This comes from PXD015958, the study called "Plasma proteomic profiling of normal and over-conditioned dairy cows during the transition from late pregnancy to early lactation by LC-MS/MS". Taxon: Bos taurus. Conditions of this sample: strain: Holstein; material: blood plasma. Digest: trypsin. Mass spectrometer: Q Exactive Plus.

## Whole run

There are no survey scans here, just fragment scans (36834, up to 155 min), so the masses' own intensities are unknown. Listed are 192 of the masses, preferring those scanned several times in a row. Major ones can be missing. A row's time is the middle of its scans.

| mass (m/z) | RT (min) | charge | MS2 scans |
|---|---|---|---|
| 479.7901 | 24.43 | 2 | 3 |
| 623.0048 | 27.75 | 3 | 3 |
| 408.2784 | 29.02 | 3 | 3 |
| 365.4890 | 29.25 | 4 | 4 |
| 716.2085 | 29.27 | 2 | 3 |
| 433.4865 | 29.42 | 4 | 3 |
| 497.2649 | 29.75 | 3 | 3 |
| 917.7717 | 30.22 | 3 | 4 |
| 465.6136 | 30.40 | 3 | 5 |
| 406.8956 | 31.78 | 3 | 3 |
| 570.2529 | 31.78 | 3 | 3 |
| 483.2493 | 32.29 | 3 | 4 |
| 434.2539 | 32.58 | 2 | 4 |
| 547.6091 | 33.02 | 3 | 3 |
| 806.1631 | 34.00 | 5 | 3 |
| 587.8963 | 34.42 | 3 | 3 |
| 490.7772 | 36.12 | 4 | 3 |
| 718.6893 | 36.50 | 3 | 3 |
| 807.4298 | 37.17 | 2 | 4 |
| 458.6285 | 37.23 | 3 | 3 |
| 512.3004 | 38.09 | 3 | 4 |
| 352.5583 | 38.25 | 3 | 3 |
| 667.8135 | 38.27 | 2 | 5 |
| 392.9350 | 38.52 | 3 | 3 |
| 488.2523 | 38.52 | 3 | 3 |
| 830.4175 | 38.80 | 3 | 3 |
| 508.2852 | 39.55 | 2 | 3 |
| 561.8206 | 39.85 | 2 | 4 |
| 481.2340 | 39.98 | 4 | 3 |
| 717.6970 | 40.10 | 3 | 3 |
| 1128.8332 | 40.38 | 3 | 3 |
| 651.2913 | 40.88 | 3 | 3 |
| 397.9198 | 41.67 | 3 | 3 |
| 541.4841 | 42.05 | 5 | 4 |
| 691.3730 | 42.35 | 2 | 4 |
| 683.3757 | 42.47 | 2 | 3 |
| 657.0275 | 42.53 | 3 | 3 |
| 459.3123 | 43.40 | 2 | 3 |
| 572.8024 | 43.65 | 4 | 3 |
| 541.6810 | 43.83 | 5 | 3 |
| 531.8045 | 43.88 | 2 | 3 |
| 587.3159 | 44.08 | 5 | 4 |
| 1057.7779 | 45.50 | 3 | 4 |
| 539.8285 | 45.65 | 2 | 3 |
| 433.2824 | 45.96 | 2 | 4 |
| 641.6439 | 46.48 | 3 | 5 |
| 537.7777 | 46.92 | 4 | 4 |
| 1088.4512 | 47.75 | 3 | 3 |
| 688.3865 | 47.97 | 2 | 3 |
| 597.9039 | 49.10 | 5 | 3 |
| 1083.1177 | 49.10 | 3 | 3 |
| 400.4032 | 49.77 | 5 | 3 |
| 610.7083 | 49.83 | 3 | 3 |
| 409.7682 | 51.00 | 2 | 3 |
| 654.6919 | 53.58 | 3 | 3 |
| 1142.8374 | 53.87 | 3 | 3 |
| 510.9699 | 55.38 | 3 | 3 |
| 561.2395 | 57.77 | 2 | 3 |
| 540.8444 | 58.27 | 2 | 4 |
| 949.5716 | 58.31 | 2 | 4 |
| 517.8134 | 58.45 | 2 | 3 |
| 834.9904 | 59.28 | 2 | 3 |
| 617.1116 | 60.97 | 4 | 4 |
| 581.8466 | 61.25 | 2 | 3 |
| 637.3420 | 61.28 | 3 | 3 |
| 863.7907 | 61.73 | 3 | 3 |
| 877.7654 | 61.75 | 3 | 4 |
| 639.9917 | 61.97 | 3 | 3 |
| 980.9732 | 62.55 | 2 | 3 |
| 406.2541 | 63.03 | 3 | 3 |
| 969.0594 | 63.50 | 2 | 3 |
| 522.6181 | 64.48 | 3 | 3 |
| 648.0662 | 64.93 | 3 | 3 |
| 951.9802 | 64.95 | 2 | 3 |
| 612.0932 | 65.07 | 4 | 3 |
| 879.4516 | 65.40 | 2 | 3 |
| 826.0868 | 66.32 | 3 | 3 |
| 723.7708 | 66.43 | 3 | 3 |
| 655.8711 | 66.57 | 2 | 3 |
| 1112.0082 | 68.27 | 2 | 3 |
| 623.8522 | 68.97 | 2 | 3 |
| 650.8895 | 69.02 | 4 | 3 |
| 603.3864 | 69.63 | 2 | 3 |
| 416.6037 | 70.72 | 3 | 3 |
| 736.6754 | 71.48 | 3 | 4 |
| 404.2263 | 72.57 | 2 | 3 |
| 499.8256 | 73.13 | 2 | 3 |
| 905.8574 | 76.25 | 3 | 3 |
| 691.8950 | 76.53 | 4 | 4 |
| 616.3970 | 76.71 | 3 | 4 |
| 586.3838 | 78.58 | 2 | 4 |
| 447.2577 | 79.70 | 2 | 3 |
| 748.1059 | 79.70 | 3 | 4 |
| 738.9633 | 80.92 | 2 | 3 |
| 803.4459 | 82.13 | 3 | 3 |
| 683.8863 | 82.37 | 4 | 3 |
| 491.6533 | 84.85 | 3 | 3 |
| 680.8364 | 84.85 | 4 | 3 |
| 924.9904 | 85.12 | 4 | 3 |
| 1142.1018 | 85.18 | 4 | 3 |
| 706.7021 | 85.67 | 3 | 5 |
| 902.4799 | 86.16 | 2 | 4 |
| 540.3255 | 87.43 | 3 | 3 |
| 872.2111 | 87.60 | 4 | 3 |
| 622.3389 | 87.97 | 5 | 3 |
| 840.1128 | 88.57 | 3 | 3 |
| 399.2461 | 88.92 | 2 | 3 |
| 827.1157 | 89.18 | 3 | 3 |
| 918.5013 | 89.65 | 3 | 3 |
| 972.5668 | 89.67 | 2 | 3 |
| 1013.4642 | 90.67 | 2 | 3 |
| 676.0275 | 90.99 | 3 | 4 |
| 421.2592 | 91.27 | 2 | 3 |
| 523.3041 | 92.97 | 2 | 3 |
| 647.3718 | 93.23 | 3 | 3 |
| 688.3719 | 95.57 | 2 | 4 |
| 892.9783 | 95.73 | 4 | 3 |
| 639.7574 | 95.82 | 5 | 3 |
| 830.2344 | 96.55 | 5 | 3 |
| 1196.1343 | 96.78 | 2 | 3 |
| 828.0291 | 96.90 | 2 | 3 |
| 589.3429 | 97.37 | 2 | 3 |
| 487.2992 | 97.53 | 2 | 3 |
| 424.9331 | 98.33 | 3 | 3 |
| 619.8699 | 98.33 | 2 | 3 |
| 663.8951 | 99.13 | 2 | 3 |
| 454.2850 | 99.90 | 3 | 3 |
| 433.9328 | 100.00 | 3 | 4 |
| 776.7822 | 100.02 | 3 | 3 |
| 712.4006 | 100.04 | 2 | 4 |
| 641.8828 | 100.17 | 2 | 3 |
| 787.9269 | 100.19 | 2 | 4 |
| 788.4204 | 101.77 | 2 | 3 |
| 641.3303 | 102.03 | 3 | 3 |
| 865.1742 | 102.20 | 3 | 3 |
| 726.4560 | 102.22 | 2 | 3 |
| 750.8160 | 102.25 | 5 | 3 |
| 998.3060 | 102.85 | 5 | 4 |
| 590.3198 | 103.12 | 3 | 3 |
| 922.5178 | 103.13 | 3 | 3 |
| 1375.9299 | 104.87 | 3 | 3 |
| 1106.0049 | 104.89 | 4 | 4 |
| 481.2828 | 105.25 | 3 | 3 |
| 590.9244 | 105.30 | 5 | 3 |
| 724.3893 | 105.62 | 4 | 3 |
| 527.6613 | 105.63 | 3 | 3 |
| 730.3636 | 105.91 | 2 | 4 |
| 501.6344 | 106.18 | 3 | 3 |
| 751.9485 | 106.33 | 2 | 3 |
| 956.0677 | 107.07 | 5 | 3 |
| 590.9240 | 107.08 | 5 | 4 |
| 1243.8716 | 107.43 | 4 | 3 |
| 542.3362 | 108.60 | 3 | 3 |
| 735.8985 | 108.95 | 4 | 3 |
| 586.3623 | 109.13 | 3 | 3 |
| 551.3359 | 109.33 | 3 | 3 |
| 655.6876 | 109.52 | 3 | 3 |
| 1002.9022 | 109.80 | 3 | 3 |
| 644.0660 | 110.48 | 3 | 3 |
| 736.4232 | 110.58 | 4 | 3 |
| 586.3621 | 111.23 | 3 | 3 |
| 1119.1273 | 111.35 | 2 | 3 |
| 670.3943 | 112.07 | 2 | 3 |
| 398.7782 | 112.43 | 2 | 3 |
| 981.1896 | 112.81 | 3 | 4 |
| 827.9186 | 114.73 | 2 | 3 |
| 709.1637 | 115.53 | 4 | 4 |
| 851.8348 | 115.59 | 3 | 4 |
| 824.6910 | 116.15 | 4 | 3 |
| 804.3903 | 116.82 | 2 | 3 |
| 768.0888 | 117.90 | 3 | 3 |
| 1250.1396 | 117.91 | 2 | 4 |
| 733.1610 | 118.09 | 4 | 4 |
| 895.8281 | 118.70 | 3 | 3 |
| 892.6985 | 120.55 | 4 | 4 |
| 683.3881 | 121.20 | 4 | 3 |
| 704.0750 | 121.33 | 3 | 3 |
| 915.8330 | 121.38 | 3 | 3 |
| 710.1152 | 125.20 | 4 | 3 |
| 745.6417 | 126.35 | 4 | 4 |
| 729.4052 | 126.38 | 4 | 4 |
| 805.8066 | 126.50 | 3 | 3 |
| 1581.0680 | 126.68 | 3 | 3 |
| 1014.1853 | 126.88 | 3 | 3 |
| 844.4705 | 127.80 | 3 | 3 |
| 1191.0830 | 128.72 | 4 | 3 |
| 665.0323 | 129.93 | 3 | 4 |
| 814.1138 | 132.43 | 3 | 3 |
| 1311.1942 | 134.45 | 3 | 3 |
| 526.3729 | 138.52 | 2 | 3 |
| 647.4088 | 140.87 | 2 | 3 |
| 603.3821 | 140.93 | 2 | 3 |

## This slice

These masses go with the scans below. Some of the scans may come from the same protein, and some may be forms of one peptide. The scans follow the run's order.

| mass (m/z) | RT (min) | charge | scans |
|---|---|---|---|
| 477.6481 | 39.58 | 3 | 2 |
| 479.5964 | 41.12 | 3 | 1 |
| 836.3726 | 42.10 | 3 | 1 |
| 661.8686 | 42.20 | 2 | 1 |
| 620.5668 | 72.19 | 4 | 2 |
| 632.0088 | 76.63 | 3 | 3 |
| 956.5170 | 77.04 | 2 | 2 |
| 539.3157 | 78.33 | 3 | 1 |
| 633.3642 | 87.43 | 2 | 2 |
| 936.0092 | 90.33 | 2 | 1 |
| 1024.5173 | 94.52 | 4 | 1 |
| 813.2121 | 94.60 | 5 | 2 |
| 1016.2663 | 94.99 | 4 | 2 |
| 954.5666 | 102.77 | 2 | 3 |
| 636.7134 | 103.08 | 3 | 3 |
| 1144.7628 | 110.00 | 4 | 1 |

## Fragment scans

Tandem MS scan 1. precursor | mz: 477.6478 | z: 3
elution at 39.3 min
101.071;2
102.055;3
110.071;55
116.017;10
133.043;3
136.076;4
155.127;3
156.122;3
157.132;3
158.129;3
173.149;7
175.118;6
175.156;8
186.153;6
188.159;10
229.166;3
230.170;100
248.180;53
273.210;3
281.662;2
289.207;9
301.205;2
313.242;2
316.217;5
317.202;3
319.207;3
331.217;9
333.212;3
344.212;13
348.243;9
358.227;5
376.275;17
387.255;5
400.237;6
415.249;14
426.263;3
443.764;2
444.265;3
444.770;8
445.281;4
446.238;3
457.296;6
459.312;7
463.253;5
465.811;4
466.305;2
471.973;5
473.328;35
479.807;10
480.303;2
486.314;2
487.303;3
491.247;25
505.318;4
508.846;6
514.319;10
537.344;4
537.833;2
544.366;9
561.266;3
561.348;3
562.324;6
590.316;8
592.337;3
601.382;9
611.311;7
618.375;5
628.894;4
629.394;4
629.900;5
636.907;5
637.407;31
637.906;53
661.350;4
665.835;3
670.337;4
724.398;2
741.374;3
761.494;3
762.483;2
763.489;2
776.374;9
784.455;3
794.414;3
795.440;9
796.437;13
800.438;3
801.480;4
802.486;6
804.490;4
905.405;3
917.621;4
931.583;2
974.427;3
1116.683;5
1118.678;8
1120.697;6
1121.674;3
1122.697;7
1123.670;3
Match: (+229.16)-NAVSK(+229.16)PK(+229.16) (98%)
Assignments: 230.170 intact tag; 473.328 y2+; 376.275 y1+; 415.249 b2+; 344.212 b1+; 514.319 b3+; 479.807 b5++; 544.366 y6++; 459.312 y4++; 508.846 y5++; 387.255 a2+; 316.217 a1+; 471.973 precursor-NH3+++; 917.621 y4+

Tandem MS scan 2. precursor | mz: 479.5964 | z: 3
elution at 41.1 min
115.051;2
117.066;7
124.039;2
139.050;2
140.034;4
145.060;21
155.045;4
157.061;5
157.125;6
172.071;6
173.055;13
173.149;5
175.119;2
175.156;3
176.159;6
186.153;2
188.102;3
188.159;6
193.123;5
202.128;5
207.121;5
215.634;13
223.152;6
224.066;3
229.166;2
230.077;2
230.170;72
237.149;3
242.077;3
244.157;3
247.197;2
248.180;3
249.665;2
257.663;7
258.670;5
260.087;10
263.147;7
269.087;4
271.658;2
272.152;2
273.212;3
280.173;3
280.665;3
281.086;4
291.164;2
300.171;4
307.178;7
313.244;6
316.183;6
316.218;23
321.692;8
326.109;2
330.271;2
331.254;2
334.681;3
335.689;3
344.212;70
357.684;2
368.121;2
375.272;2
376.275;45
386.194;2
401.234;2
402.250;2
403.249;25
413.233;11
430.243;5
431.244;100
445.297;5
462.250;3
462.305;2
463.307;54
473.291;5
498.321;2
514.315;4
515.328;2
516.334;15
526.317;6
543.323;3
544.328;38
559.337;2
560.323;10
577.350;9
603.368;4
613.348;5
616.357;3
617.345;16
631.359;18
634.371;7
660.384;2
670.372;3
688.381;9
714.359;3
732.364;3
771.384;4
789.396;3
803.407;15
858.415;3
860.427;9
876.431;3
Match: (+229.16)-NSLSGDGNSK(+229.16) (99%)
Assignments: 431.244 b2+; 230.170 intact tag; 344.212 b1+; 463.307 y2+; 376.275 y1+; 544.328 b3+; 403.249 a2+; 316.218 a1+; 145.060 internal-SG; 631.359 b4+; 617.345 y4-NH3+; 803.407 b6+; 516.334 a3+; 173.055 internal-GD; 413.233 b2-H2O+; 560.323 y3-NH3+; 260.087 internal-SGD; 577.350 y3+; 688.381 b5+; 860.427 b7+; 634.371 y4+; 117.066 internal-SG-CO; 172.071 internal-GN; 223.152 y2-H2O++; 526.317 b3-H2O+; 445.297 y2-H2O+; 613.348 b4-H2O+; 603.368 a4+; 789.396 y6-NH3+; 616.357 y4-H2O+; 876.431 y7-NH3+; 280.665 y3-NH3++; 732.364 y5-NH3+; 280.173 y3-H2O++; 670.372 b5-H2O+; 242.077 internal-SGD-H2O; 230.077 internal-GDG; 559.337 y3-H2O+; 660.384 a5+

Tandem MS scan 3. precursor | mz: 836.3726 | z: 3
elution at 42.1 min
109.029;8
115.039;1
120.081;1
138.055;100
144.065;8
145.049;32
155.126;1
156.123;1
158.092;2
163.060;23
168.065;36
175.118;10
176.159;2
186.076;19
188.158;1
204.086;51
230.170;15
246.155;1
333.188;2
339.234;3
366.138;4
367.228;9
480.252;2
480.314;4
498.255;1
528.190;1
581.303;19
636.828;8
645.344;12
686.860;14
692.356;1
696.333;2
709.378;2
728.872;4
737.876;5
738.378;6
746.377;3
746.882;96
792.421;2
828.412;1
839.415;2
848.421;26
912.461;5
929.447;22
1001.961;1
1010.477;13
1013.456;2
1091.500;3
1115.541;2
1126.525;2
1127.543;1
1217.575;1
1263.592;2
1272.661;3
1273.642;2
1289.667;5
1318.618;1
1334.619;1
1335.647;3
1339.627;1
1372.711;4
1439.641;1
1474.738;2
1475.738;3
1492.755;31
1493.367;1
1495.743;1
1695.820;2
Match: (+229.16)-HLN(+1216.42)DTFSAR at M+1 (90%)
Assignments: 138.055 oxonium HexNAc fragment; 746.882 Y1++; 204.086 oxonium HexNAc; 168.065 oxonium HexNAc-2H2O; 1492.755 Y1+; 848.421 Y2++; 929.447 Y3++; 581.303 y5+; 186.076 oxonium HexNAc-H2O; 230.170 intact tag; 1010.477 Y4++; 645.344 Y0++; 175.118 y1+; 367.228 b1+; 144.065 oxonium HexNAc fragment; 1289.667 Y0+; 366.138 oxonium HexHexNAc; 480.314 b2+; 1091.500 Y5++; 339.234 a1+; 158.092 y1-NH3+; 333.188 y3+; 480.252 y4+; 709.378 b4+; 696.333 y6+; 1695.820 Y2+; 792.421 b5-H2O+; 498.255 Y1+++; 528.190 oxonium Hex2HexNAc; 120.081 immonium F; 246.155 y2+; 692.356 b4-NH3+

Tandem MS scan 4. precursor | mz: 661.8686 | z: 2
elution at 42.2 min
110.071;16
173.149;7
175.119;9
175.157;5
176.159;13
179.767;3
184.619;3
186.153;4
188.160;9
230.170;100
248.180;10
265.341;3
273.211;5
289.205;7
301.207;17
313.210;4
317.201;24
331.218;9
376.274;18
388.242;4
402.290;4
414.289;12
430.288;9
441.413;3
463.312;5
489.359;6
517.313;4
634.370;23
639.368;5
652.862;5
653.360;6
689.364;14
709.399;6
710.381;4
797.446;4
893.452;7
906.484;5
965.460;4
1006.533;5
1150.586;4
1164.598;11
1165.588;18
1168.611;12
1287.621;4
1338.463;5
Against scan 2, this peptide measures about 114.04 Da lighter. The peaks in common include scan 2's y1+ and y4+. Moved by the same mass: scan 2's b2+ to 317.201 (b1+ here), b3+ to 430.288 (b2+ here), b4+ to 517.313 (b3+ here), b6+ to 689.364 (b5+ here).
Match: (+229.16)-SLSGDGNSK(+229.16) (99%)
Assignments: 230.170 intact tag; 317.201 b1+; 634.370 y4+; 376.274 y1+; 689.364 b5+; 430.288 b2+; 289.205 a1+; 893.452 y7+; 653.360 precursor-NH3++; 1006.533 y8+; 652.862 precursor-H2O++; 517.313 b3+; 402.290 a2+

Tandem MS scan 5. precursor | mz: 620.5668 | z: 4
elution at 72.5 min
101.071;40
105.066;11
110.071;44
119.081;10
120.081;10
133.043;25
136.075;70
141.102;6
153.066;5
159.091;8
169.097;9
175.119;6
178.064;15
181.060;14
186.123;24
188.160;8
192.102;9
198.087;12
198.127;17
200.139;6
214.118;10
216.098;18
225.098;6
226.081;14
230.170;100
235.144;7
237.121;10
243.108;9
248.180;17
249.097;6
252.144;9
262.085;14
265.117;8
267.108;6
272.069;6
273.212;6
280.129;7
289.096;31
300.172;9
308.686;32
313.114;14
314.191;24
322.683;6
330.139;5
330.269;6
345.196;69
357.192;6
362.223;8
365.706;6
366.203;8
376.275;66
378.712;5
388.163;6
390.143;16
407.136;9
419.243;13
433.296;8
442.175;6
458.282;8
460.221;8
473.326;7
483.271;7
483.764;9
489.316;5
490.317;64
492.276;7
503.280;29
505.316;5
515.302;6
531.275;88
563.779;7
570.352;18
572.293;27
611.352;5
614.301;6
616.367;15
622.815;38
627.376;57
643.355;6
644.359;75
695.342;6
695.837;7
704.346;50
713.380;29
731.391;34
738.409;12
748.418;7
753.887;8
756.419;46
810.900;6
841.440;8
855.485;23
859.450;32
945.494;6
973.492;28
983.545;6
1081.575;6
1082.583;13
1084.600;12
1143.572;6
Match: (+229.16)-DWLSQNVYTC(+57.02)QVEHNK(+229.16) (99%)
Assignments: 230.170 intact tag; 531.275 b2+; 644.359 b3+; 136.075 immonium Y; 345.196 b1+; 376.275 y1+; 490.317 y2+; 627.376 y3+; 704.346 y9++; 756.419 y4+; 110.071 immonium H; 101.071 immonium Q; 622.815 y8++; 731.391 b4+; 859.450 b5+; 289.096 internal-C(+57.02)Q; 713.380 b4-H2O+; 503.280 a2+; 973.492 b6+; 572.293 y7++; 133.043 immonium C(cam); 186.123 internal-NV-CO; 314.191 y3++; 855.485 y5+; 216.098 internal-SQ; 390.143 internal-TC(+57.02)Q; 616.367 a3+; 262.085 internal-TC(+57.02); 419.243 y5-H2O++; 738.409 y4-H2O+; 198.087 internal-SQ-H2O; 237.121 internal-YT-CO; 214.118 internal-NV; 243.108 internal-QN; 300.172 internal-WL; 483.764 y6-NH3++; 753.887 y10++; 265.117 internal-YT; 841.440 b5-H2O+; 159.091 immonium W; 483.271 y6-H2O++; 695.837 y9-NH3++; 563.779 y7-NH3++; 492.276 y6++; 983.545 y6+; 945.494 a6+; 614.301 y8-NH3++; 695.342 y9-H2O++; 249.097 internal-EH-H2O; 267.108 internal-EH; 388.163 internal-C(+57.02)QV; 810.900 y11++; 1143.572 y7+; 378.712 y4++; 330.139 internal-SQN

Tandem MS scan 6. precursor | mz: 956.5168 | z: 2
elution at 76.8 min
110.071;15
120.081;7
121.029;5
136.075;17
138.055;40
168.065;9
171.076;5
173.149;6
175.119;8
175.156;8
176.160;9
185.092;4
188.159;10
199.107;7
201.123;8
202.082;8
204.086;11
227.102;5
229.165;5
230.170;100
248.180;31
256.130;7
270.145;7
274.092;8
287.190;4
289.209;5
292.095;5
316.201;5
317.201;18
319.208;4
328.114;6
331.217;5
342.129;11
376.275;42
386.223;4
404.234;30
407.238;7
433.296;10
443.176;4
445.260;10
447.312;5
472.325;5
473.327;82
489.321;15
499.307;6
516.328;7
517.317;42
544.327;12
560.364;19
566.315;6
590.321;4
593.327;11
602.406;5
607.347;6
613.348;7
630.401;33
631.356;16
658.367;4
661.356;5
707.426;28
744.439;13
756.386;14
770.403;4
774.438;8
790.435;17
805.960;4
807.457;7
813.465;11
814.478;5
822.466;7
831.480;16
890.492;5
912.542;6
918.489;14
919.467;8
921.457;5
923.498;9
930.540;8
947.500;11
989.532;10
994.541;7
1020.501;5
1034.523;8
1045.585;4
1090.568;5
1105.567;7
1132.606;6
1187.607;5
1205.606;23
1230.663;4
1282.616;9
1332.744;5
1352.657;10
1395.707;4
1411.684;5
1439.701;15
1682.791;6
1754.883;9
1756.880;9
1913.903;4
Match: (+229.16)-SSLIC(+57.02)QATDFSPK(+229.16) (99%)
Assignments: 230.170 intact tag; 473.327 y2+; 517.317 b3+; 376.275 y1+; 630.401 b4+; 404.234 b2+; 707.426 y4+; 1205.606 b9+; 560.364 y3+; 317.201 b1+; 790.435 b5+; 1439.701 b11+; 489.321 a3+; 918.489 b6+; 947.500 precursor-H2O++; 989.532 b7+; 1352.657 b10+; 1282.616 y9+; 923.498 y6+; 201.123 internal-SL; 120.081 immonium F; 994.541 y7+; 1105.567 y8-NH3+; 822.466 y5+; 499.307 b3-H2O+; 289.209 a1+; 1090.568 b8+; 602.406 a4+; 890.492 a6+; 1187.607 b9-H2O+; 1395.707 y10+; 386.223 b2-H2O+; 185.092 internal-SP

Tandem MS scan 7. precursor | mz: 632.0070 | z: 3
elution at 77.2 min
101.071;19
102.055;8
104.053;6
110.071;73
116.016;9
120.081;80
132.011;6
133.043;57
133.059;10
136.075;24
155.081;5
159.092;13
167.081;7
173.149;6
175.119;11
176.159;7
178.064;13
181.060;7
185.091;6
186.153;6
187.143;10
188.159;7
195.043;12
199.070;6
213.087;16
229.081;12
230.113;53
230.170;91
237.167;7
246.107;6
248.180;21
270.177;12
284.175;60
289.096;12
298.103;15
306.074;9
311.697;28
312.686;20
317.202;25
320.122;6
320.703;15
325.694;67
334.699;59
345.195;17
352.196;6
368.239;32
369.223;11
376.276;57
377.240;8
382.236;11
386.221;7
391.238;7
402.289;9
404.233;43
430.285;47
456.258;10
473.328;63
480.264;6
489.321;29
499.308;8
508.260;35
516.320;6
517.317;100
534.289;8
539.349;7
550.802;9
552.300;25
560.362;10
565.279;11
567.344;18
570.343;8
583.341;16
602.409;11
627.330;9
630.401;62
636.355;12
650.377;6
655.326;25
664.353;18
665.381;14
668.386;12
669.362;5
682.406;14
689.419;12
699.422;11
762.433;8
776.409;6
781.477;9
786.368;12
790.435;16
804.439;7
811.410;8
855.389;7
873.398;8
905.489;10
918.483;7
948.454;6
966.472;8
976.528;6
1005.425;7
Match: (+229.16)-SSLIC(+57.02)QATDFS(-18.01)PK(+229.16) (45%); or (+229.16)-SSLIC(+57.02)QATD(-18.01)FSPK(+229.16) (25%); or (+229.16)-SSLIC(+57.02)QAT(-18.01)DFSPK(+229.16) (5%)
Assignments for the first candidate: 517.317 b3+; 230.170 intact tag; 120.081 immonium F; 473.328 y2+; 630.401 b4+; 376.276 y1+; 133.043 immonium C(cam); 404.233 b2+; 489.321 a3+; 317.202 b1+; 101.071 immonium Q; 790.435 b5+; 689.419 y4+; 602.409 a4+; 905.489 y6+; 762.433 a5+; 499.308 b3-H2O+; 237.167 y2++; 918.483 b6+; 386.221 b2-H2O+; 804.439 y5+; 976.528 y7+

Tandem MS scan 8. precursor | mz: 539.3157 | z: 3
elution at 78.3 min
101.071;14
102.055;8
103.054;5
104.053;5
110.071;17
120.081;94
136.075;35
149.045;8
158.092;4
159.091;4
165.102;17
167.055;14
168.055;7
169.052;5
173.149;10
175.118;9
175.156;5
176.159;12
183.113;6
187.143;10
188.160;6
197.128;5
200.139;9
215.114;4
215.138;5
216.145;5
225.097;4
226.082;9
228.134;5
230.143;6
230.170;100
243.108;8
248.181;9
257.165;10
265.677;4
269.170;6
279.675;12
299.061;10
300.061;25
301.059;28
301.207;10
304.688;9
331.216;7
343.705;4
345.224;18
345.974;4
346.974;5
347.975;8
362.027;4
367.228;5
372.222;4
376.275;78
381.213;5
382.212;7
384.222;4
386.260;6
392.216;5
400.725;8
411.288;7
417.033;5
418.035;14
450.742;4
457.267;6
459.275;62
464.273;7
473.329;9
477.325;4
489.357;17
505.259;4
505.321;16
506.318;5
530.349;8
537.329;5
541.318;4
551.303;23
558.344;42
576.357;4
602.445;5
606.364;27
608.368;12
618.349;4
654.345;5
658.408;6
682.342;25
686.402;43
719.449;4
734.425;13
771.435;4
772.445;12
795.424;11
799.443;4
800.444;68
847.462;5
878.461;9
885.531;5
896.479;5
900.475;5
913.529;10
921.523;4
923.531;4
Match: (+229.16)-AYSMLTITEK(+229.16) at M+1 (90%)
Assignments: 230.170 intact tag; 376.275 y1+; 136.075 immonium Y; 606.364 y3+; 682.342 b4+; 551.303 b3+; 505.321 y2+; 795.424 b5+; 301.207 b1+; 878.461 b6-H2O+; 102.055 immonium E; 464.273 b2+; 104.053 immonium M; 654.345 a4+; 896.479 b6+; 719.449 y4+

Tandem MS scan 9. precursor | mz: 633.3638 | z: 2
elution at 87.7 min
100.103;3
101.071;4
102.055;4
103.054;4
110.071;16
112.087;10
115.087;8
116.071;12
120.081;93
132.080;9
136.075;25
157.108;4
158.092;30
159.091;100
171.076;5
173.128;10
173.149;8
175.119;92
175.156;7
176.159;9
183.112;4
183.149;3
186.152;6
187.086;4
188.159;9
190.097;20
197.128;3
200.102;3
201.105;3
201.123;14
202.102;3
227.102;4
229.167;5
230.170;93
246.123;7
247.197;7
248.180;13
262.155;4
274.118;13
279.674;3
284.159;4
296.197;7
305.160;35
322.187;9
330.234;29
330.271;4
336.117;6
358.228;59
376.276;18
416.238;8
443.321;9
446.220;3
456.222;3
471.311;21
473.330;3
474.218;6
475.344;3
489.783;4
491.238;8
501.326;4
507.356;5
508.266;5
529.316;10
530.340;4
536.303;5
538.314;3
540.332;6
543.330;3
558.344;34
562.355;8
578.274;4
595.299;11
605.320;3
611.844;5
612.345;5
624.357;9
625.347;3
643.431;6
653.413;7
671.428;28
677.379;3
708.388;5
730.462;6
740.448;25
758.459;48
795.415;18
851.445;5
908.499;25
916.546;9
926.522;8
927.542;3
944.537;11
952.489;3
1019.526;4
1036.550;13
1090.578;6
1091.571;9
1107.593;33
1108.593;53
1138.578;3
Match: (+229.16)-QISLSWFR (99%)
Assignments: 159.091 immonium W; 120.081 immonium F; 230.170 intact tag; 175.119 y1+; 358.228 b1+; 758.459 b5+; 305.160 y2-NH3+; 558.344 b3+; 158.092 y1-NH3+; 330.234 a1+; 671.428 b4+; 908.499 y7+; 740.448 b5-H2O+; 471.311 b2+; 795.415 y6+; 201.123 internal-IS; 274.118 internal-SW; 595.299 y4+; 944.537 b6+; 112.087 immonium R-NH3; 173.128 internal-IS-CO; 322.187 y2+; 624.357 precursor-H2O++; 916.546 a6+; 443.321 a2+; 491.238 y3-NH3+; 926.522 b6-H2O+; 246.123 internal-SW-CO; 653.413 b4-H2O+; 730.462 a5+; 540.332 b3-H2O+; 643.431 a4+; 708.388 y5+; 508.266 y3+; 183.112 internal-IS-H2O; 578.274 y4-NH3+; 157.108 y1-H2O+; 101.071 immonium Q

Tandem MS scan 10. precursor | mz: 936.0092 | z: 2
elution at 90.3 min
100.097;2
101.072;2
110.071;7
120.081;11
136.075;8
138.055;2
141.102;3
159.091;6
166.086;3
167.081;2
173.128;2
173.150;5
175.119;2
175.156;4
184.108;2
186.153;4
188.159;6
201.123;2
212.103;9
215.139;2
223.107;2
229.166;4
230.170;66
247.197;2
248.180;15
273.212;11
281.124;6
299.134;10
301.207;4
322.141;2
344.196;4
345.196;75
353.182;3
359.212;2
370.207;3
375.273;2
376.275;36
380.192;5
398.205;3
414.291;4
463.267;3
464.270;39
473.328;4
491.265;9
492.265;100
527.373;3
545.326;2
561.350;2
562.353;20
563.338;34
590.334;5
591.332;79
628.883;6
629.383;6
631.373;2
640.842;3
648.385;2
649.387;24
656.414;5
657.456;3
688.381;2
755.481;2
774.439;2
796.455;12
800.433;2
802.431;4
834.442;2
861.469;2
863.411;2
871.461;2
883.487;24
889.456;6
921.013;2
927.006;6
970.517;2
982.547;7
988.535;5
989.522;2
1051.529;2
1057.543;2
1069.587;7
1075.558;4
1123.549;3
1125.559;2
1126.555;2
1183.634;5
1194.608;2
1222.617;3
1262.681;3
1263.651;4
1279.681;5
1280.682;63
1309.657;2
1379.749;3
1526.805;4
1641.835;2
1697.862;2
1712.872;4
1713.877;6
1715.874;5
Match: (+229.16)-DFVPNSVSFSWK(+229.16) (99%)
Assignments: 492.265 b2+; 591.332 b3+; 345.196 b1+; 230.170 intact tag; 1280.682 y9+; 464.270 a2+; 376.275 y1+; 563.338 a3+; 883.487 y5+; 649.387 y3+; 562.353 y2+; 796.455 y4+; 120.081 immonium F; 299.134 internal-PNS; 212.103 internal-PN; 982.547 y6+; 1069.587 y7+; 927.006 precursor-H2O++; 159.091 immonium W; 889.456 b6+; 281.124 internal-PNS-H2O; 1183.634 y8+; 988.535 b7+; 344.196 internal-FVP; 1526.805 y11+; 1075.558 b8+; 802.431 b5+; 1263.651 y9-NH3+; 1222.617 b9+; 1262.681 y9-H2O+; 1379.749 y10+; 398.205 internal-VPNS; 640.842 y9++; 1309.657 b10+; 861.469 a6+; 631.373 y3-H2O+; 545.326 y2-NH3+; 688.381 b4+; 970.517 b7-H2O+; 184.108 internal-PN-CO; 1057.543 b8-H2O+; 322.141 internal-SFS

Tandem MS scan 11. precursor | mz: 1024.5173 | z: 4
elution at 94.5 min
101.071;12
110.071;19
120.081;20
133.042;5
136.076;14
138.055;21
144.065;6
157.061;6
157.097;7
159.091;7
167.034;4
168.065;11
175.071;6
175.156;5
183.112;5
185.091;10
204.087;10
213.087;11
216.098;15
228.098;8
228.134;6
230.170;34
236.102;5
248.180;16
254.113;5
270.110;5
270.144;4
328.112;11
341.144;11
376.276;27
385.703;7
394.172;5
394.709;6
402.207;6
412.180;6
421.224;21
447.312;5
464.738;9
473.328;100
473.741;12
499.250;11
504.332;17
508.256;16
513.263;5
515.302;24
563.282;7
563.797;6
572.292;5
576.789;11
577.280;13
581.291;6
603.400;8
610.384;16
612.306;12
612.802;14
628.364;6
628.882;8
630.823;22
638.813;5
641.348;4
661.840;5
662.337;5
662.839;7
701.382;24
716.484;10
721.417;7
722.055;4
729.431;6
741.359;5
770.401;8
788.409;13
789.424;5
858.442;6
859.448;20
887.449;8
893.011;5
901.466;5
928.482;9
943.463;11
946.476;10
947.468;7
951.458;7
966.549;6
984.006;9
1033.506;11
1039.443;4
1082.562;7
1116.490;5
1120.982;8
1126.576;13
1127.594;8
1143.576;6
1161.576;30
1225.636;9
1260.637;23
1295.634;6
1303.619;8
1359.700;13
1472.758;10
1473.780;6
Match: (+229.16)-DGLWSASSQVVLPSSSTFQGPDDYLVC(+57.02)EVQHPK(+229.16) at M+3 (95%)
Assignments: 473.328 y2+; 230.170 intact tag; 1161.576 b9+; 376.276 y1+; 515.302 b3+; 701.382 b4+; 1260.637 b10+; 120.081 immonium F; 859.448 b6+; 110.071 immonium H; 610.384 y3+; 216.098 internal-SQ; 136.076 immonium Y; 1359.700 b11+; 788.409 b5+; 1126.576 y7+; 101.071 immonium Q; 328.112 internal-PDD; 213.087 internal-PD; 1033.506 b8+; 943.463 y14++; 185.091 internal-PS; 946.476 b7+; 928.482 b7-H2O+; 1225.636 y8+; 770.401 b5-H2O+; 157.097 internal-PS-CO; 159.091 immonium W; 721.417 y4-NH3+; 563.797 y7++; 157.061 internal-SS-H2O; 966.549 y6+; 175.071 internal-SS; 228.134 internal-QV; 133.042 immonium C(cam)

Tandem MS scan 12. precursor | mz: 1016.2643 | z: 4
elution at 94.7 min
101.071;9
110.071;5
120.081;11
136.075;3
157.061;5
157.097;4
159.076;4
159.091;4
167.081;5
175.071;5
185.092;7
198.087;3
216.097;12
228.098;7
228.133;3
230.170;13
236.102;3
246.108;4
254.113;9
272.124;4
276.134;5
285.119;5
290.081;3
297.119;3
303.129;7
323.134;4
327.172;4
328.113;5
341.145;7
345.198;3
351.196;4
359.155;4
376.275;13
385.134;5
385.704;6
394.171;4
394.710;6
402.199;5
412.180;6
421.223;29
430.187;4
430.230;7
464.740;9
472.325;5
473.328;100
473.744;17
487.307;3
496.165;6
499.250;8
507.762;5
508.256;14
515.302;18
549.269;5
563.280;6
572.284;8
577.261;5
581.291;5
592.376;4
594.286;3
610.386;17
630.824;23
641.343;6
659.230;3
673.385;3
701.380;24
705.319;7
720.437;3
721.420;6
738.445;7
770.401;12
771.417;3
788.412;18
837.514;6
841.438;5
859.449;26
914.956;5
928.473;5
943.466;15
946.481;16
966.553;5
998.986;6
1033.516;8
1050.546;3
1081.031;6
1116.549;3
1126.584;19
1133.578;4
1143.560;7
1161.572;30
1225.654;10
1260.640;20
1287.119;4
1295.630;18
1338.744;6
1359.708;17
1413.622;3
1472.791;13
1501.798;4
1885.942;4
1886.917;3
Match: (+229.16)-DGLWSASSQVVLPSSSAFQGPDDYLVC(+57.02)EVQHPK(+229.16) (99%)
Assignments: 473.328 y2+; 1161.572 b9+; 859.449 b6+; 701.380 b4+; 1260.640 b10+; 1126.584 y7+; 788.412 b5+; 1295.630 y21++; 515.302 b3+; 610.386 y3+; 1359.708 b11+; 946.481 b7+; 943.466 y14++; 1472.791 b12+; 376.275 y1+; 230.170 intact tag; 216.097 internal-SQ; 770.401 b5-H2O+; 120.081 immonium F; 1225.654 y8+; 254.113 internal-PSS-H2O; 101.071 immonium Q; 1033.516 b8+; 228.098 internal-SAS-H2O; 303.129 internal-SSQ; 185.092 internal-PS; 738.445 y4+; 1143.560 b9-H2O+; 837.514 y5+; 721.420 y4-NH3+; 998.986 y15-NH3++; 1081.031 y16++; 1338.744 y9+; 328.113 internal-PDD; 577.261 internal-PSSSAF; 385.134 internal-GPDD; 175.071 internal-SS; 841.438 b6-H2O+; 110.071 immonium H; 914.956 y13++; 167.081 internal-PS-H2O; 285.119 internal-SSQ-H2O; 402.199 internal-SSQV; 157.061 internal-SS-H2O; 276.134 internal-FQ; 966.553 y6+; 928.473 b7-H2O+; 159.076 internal-SA; 157.097 internal-PS-CO; 272.124 internal-PSS; 1501.798 y10+; 1133.578 a9+; 159.091 immonium W; 359.155 internal-PSSS; 246.108 internal-SAS; 1287.119 y21-NH3++; 592.376 y3-H2O+; 1885.942 y14+; 487.307 a3+; 673.385 a4+; 198.087 internal-SQ-H2O; 136.075 immonium Y; 345.198 b1+; 228.133 internal-QV; 1116.549 y17++; 290.081 internal-C(+57.02)E; 720.437 y4-H2O+

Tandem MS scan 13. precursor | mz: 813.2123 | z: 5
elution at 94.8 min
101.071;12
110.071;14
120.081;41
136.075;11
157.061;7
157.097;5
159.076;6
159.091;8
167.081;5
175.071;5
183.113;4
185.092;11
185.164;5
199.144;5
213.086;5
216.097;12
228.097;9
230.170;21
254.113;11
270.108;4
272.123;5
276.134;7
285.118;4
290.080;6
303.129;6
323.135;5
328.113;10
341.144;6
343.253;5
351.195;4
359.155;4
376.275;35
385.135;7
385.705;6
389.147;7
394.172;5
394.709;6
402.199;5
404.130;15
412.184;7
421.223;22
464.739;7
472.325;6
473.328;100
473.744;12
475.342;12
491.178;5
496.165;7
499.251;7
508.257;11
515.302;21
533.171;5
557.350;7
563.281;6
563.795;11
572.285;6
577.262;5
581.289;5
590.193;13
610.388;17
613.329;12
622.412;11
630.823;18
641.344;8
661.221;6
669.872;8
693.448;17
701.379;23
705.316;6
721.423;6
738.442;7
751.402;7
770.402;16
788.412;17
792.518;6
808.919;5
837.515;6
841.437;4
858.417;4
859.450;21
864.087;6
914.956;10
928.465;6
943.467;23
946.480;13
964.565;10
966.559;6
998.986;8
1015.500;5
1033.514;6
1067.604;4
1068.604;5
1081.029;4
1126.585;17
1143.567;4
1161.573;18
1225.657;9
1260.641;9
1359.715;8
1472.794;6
Same neutral mass as scan 12, in a different charge state and at about the same time. Shared peaks include scan 12's y4+, y5+, y6+, y7+, y8+, y13++, y14++ and y16++.
Match: (+229.16)-DGLWSASSQVVLPSSSAFQGPDDYLVC(+57.02)EVQHPK(+229.16) (99%)
Assignments: 473.328 y2+; 120.081 immonium F; 376.275 y1+; 701.379 b4+; 943.467 y14++; 230.170 intact tag; 515.302 b3+; 859.450 b6+; 1161.573 b9+; 788.412 b5+; 1126.585 y7+; 610.388 y3+; 770.402 b5-H2O+; 110.071 immonium H; 946.480 b7+; 101.071 immonium Q; 216.097 internal-SQ; 613.329 y8++; 136.075 immonium Y; 185.092 internal-PS; 254.113 internal-PSS-H2O; 563.795 y7++; 914.956 y13++; 328.113 internal-PDD; 1225.657 y8+; 1260.641 b10+; 669.872 y9++; 998.986 y15-NH3++; 159.091 immonium W; 1359.715 b11+; 276.134 internal-FQ; 738.442 y4+; 385.135 internal-GPDD; 751.402 y10++; 389.147 internal-VC(+57.02)E; 157.061 internal-SS-H2O; 1033.514 b8+; 303.129 internal-SSQ; 1472.794 b12+; 864.087 y21+++; 721.423 y4-NH3+; 290.080 internal-C(+57.02)E; 966.559 y6+; 837.515 y5+; 159.076 internal-SA; 928.465 b7-H2O+; 272.123 internal-PSS; 577.262 internal-PSSSAF; 167.081 internal-PS-H2O; 1015.500 b8-H2O+; 175.071 internal-SS; 199.144 internal-VV; 808.919 y11++; 157.097 internal-PS-CO; 402.199 internal-SSQV; 491.178 internal-PDDY; 213.086 internal-PD; 270.108 internal-GPD; 359.155 internal-PSSS; 285.118 internal-SSQ-H2O; 1081.029 y16++; 1143.567 b9-H2O+; 841.437 b6-H2O+

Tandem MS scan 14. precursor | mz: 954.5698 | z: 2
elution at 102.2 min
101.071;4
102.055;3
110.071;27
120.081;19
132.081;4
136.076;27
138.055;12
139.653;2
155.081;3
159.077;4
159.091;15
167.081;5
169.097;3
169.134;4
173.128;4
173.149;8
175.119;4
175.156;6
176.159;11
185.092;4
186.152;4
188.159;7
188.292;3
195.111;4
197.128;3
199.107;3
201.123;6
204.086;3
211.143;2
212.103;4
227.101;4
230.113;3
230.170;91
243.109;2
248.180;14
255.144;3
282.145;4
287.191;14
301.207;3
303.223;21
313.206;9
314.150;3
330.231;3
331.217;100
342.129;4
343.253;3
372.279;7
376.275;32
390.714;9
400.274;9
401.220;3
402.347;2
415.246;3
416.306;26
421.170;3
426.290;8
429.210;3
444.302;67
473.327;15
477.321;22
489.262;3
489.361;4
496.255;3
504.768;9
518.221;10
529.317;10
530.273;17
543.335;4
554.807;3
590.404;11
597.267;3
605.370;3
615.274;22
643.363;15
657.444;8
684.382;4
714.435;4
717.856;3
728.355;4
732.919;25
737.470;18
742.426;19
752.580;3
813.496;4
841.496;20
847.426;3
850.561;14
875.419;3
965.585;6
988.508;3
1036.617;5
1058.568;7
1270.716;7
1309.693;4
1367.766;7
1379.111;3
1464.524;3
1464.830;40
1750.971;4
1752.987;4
Match: (+229.16)-TIPPSFADIFLTK(+229.16) (99%)
Assignments: 331.217 b1+; 230.170 intact tag; 444.302 b2+; 1464.830 y11+; 376.275 y1+; 416.306 a2+; 732.919 y11++; 615.274 internal-PPSFAD; 477.321 y2+; 303.223 a1+; 120.081 immonium F; 737.470 y4+; 850.561 y5+; 590.404 y3+; 518.221 internal-PSFAD; 426.290 b2-H2O+; 1270.716 y9+; 1367.766 y10+; 1058.568 b8+; 965.585 y6+; 167.081 internal-PS-H2O; 1036.617 y7+; 185.092 internal-PS; 282.145 internal-PPS; 684.382 y10++; 195.111 internal-PP; 429.210 internal-PPSF; 421.170 internal-SFAD; 211.143 internal-IP

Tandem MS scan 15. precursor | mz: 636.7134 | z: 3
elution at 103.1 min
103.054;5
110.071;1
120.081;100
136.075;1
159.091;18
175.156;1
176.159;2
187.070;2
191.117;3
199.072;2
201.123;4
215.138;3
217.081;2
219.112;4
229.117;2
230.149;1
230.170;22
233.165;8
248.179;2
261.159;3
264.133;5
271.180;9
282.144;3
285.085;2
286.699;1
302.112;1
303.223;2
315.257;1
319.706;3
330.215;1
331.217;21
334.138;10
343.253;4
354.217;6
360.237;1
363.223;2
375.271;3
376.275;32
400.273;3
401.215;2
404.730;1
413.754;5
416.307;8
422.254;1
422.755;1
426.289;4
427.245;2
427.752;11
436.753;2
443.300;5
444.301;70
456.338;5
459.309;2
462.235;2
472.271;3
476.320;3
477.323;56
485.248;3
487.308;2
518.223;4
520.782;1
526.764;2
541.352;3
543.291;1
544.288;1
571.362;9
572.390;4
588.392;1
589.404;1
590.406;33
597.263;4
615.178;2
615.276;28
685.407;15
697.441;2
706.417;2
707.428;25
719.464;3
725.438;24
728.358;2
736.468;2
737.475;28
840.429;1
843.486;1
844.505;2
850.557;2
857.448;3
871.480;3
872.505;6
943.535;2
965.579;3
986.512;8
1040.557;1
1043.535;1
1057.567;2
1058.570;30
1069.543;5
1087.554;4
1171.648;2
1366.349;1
Same neutral mass as scan 14, at another charge. Recurring here: scan 14's b2+, b8+, y1+, y2+, y3+, y4+, y5+ and y6+.
Match: (+229.16)-TIPPSFADIFLTK(+229.16) (99%)
Assignments: 120.081 immonium F; 444.301 b2+; 477.323 y2+; 590.406 y3+; 376.275 y1+; 1058.570 b8+; 737.475 y4+; 615.276 internal-PPSFAD; 707.428 b5-H2O+; 725.438 b5+; 230.170 intact tag; 331.217 b1+; 334.138 internal-FAD; 416.307 a2+; 233.165 internal-IF-CO; 872.505 b6+; 264.133 internal-PPS-H2O; 219.112 internal-FA; 201.123 internal-DI-CO; 426.289 b2-H2O+; 518.223 internal-PSFAD; 261.159 internal-IF; 282.144 internal-PPS; 191.117 internal-FA-CO; 541.352 b3+; 215.138 internal-LT; 719.464 y4-H2O+; 965.579 y6+; 850.557 y5+; 303.223 a1+; 844.505 a6+; 1171.648 b9+; 459.309 y2-H2O+; 187.070 internal-AD; 229.117 internal-DI; 697.441 a5+; 943.535 b7+; 360.237 y4-H2O++; 1040.557 b8-H2O+; 286.699 y3-H2O++

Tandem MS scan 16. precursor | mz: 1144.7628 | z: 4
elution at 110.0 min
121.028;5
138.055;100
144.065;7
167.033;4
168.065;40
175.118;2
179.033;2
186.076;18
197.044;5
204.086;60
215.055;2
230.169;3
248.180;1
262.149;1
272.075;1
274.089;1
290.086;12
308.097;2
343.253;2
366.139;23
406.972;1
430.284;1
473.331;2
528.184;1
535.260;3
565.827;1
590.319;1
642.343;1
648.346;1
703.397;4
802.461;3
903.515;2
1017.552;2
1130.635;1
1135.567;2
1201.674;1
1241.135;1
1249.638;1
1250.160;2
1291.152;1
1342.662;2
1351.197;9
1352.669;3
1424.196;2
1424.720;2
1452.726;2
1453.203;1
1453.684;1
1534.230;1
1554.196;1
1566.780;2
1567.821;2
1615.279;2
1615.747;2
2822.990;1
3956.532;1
Match: (+229.16)-LSC(+57.02)LVTNLASYDGLNISWSR, glycosylated (about 2077 Da of glycan, composition uncertain), taking the precursor as the M+1 isotope peak (90%)
Assignments: 138.055 oxonium HexNAc fragment; 204.086 oxonium HexNAc; 168.065 oxonium HexNAc-2H2O; 366.139 oxonium HexHexNAc; 186.076 oxonium HexNAc-H2O; 1351.197 Y1++; 144.065 oxonium HexNAc fragment; 703.397 b4+; 802.461 b5+; 535.260 y4+; 230.169 intact tag; 1017.552 b7+; 1452.726 Y2++; 343.253 b1+; 1424.196 Y1+Fuc++; 175.118 y1+; 903.515 b6+; 1566.780 b12+; 262.149 y2+; 648.346 y5+; 430.284 b2+; 528.184 oxonium Hex2HexNAc; 1201.674 b9+; 1130.635 b8+; 1249.638 Y0++; 590.319 b3+

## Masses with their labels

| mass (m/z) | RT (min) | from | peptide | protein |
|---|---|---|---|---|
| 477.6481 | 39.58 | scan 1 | (+229.16)-NAVSK(+229.16)PK(+229.16) | Ig mu chain C region (A0A3Q1M032) |
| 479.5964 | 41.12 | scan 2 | (+229.16)-NSLSGDGNSK(+229.16) | Ig mu chain C region (A0A3Q1M032) |
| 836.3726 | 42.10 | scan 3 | (+229.16)-HLN(+1216.42)DTFSAR at M+1 | Ig mu chain C region (A0A3Q1M032) |
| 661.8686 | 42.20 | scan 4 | (+229.16)-SLSGDGNSK(+229.16) | Ig mu chain C region (A0A3Q1M032) |
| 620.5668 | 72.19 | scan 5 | (+229.16)-DWLSQNVYTC(+57.02)QVEHNK(+229.16) | Ig mu chain C region (A0A3Q1M032) |
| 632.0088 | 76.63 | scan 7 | (+229.16)-SSLIC(+57.02)QATDFS(-18.01)PK(+229.16) (only a guess) | Ig mu chain C region (A0A3Q1M032), if the peptide is right |
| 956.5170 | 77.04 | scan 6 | (+229.16)-SSLIC(+57.02)QATDFSPK(+229.16) | Ig mu chain C region (A0A3Q1M032) |
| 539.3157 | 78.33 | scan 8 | (+229.16)-AYSMLTITEK(+229.16) at M+1 | a variant or close relative of Ig mu chain C region (A0A3Q1M032) |
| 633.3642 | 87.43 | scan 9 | (+229.16)-QISLSWFR | Ig mu chain C region (A0A3Q1M032) |
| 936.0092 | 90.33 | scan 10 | (+229.16)-DFVPNSVSFSWK(+229.16) | Ig mu chain C region (A0A3Q1M032) |
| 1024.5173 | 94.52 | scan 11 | (+229.16)-DGLWSASSQVVLPSSSTFQGPDDYLVC(+57.02)EVQHPK(+229.16) at M+3 | a variant or close relative of Ig mu chain C region (A0A3Q1M032) |
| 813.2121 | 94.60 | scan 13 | (+229.16)-DGLWSASSQVVLPSSSAFQGPDDYLVC(+57.02)EVQHPK(+229.16) | Ig mu chain C region (A0A3Q1M032) |
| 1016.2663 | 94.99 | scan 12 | (+229.16)-DGLWSASSQVVLPSSSAFQGPDDYLVC(+57.02)EVQHPK(+229.16) | Ig mu chain C region (A0A3Q1M032) |
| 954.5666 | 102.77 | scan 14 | (+229.16)-TIPPSFADIFLTK(+229.16) | Ig mu chain C region (A0A3Q1M032) |
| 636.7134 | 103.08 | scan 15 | (+229.16)-TIPPSFADIFLTK(+229.16) | Ig mu chain C region (A0A3Q1M032) |
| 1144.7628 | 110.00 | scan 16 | (+229.16)-LSC(+57.02)LVTNLASYDGLNISWSR with an N-glycan of about 2077 Da, composition not settled, taking the precursor as the M+1 isotope peak | Ig mu chain C region (A0A3Q1M032) |

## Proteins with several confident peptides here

- Scans 1, 2, 3, 4, 5, 6, 8, 9, 10, 11, 12, 13, 14, 15 and 16: 13 peptides of Ig mu chain C region (A0A3Q1M032) or of its close relatives. Scan 7 may belong here too.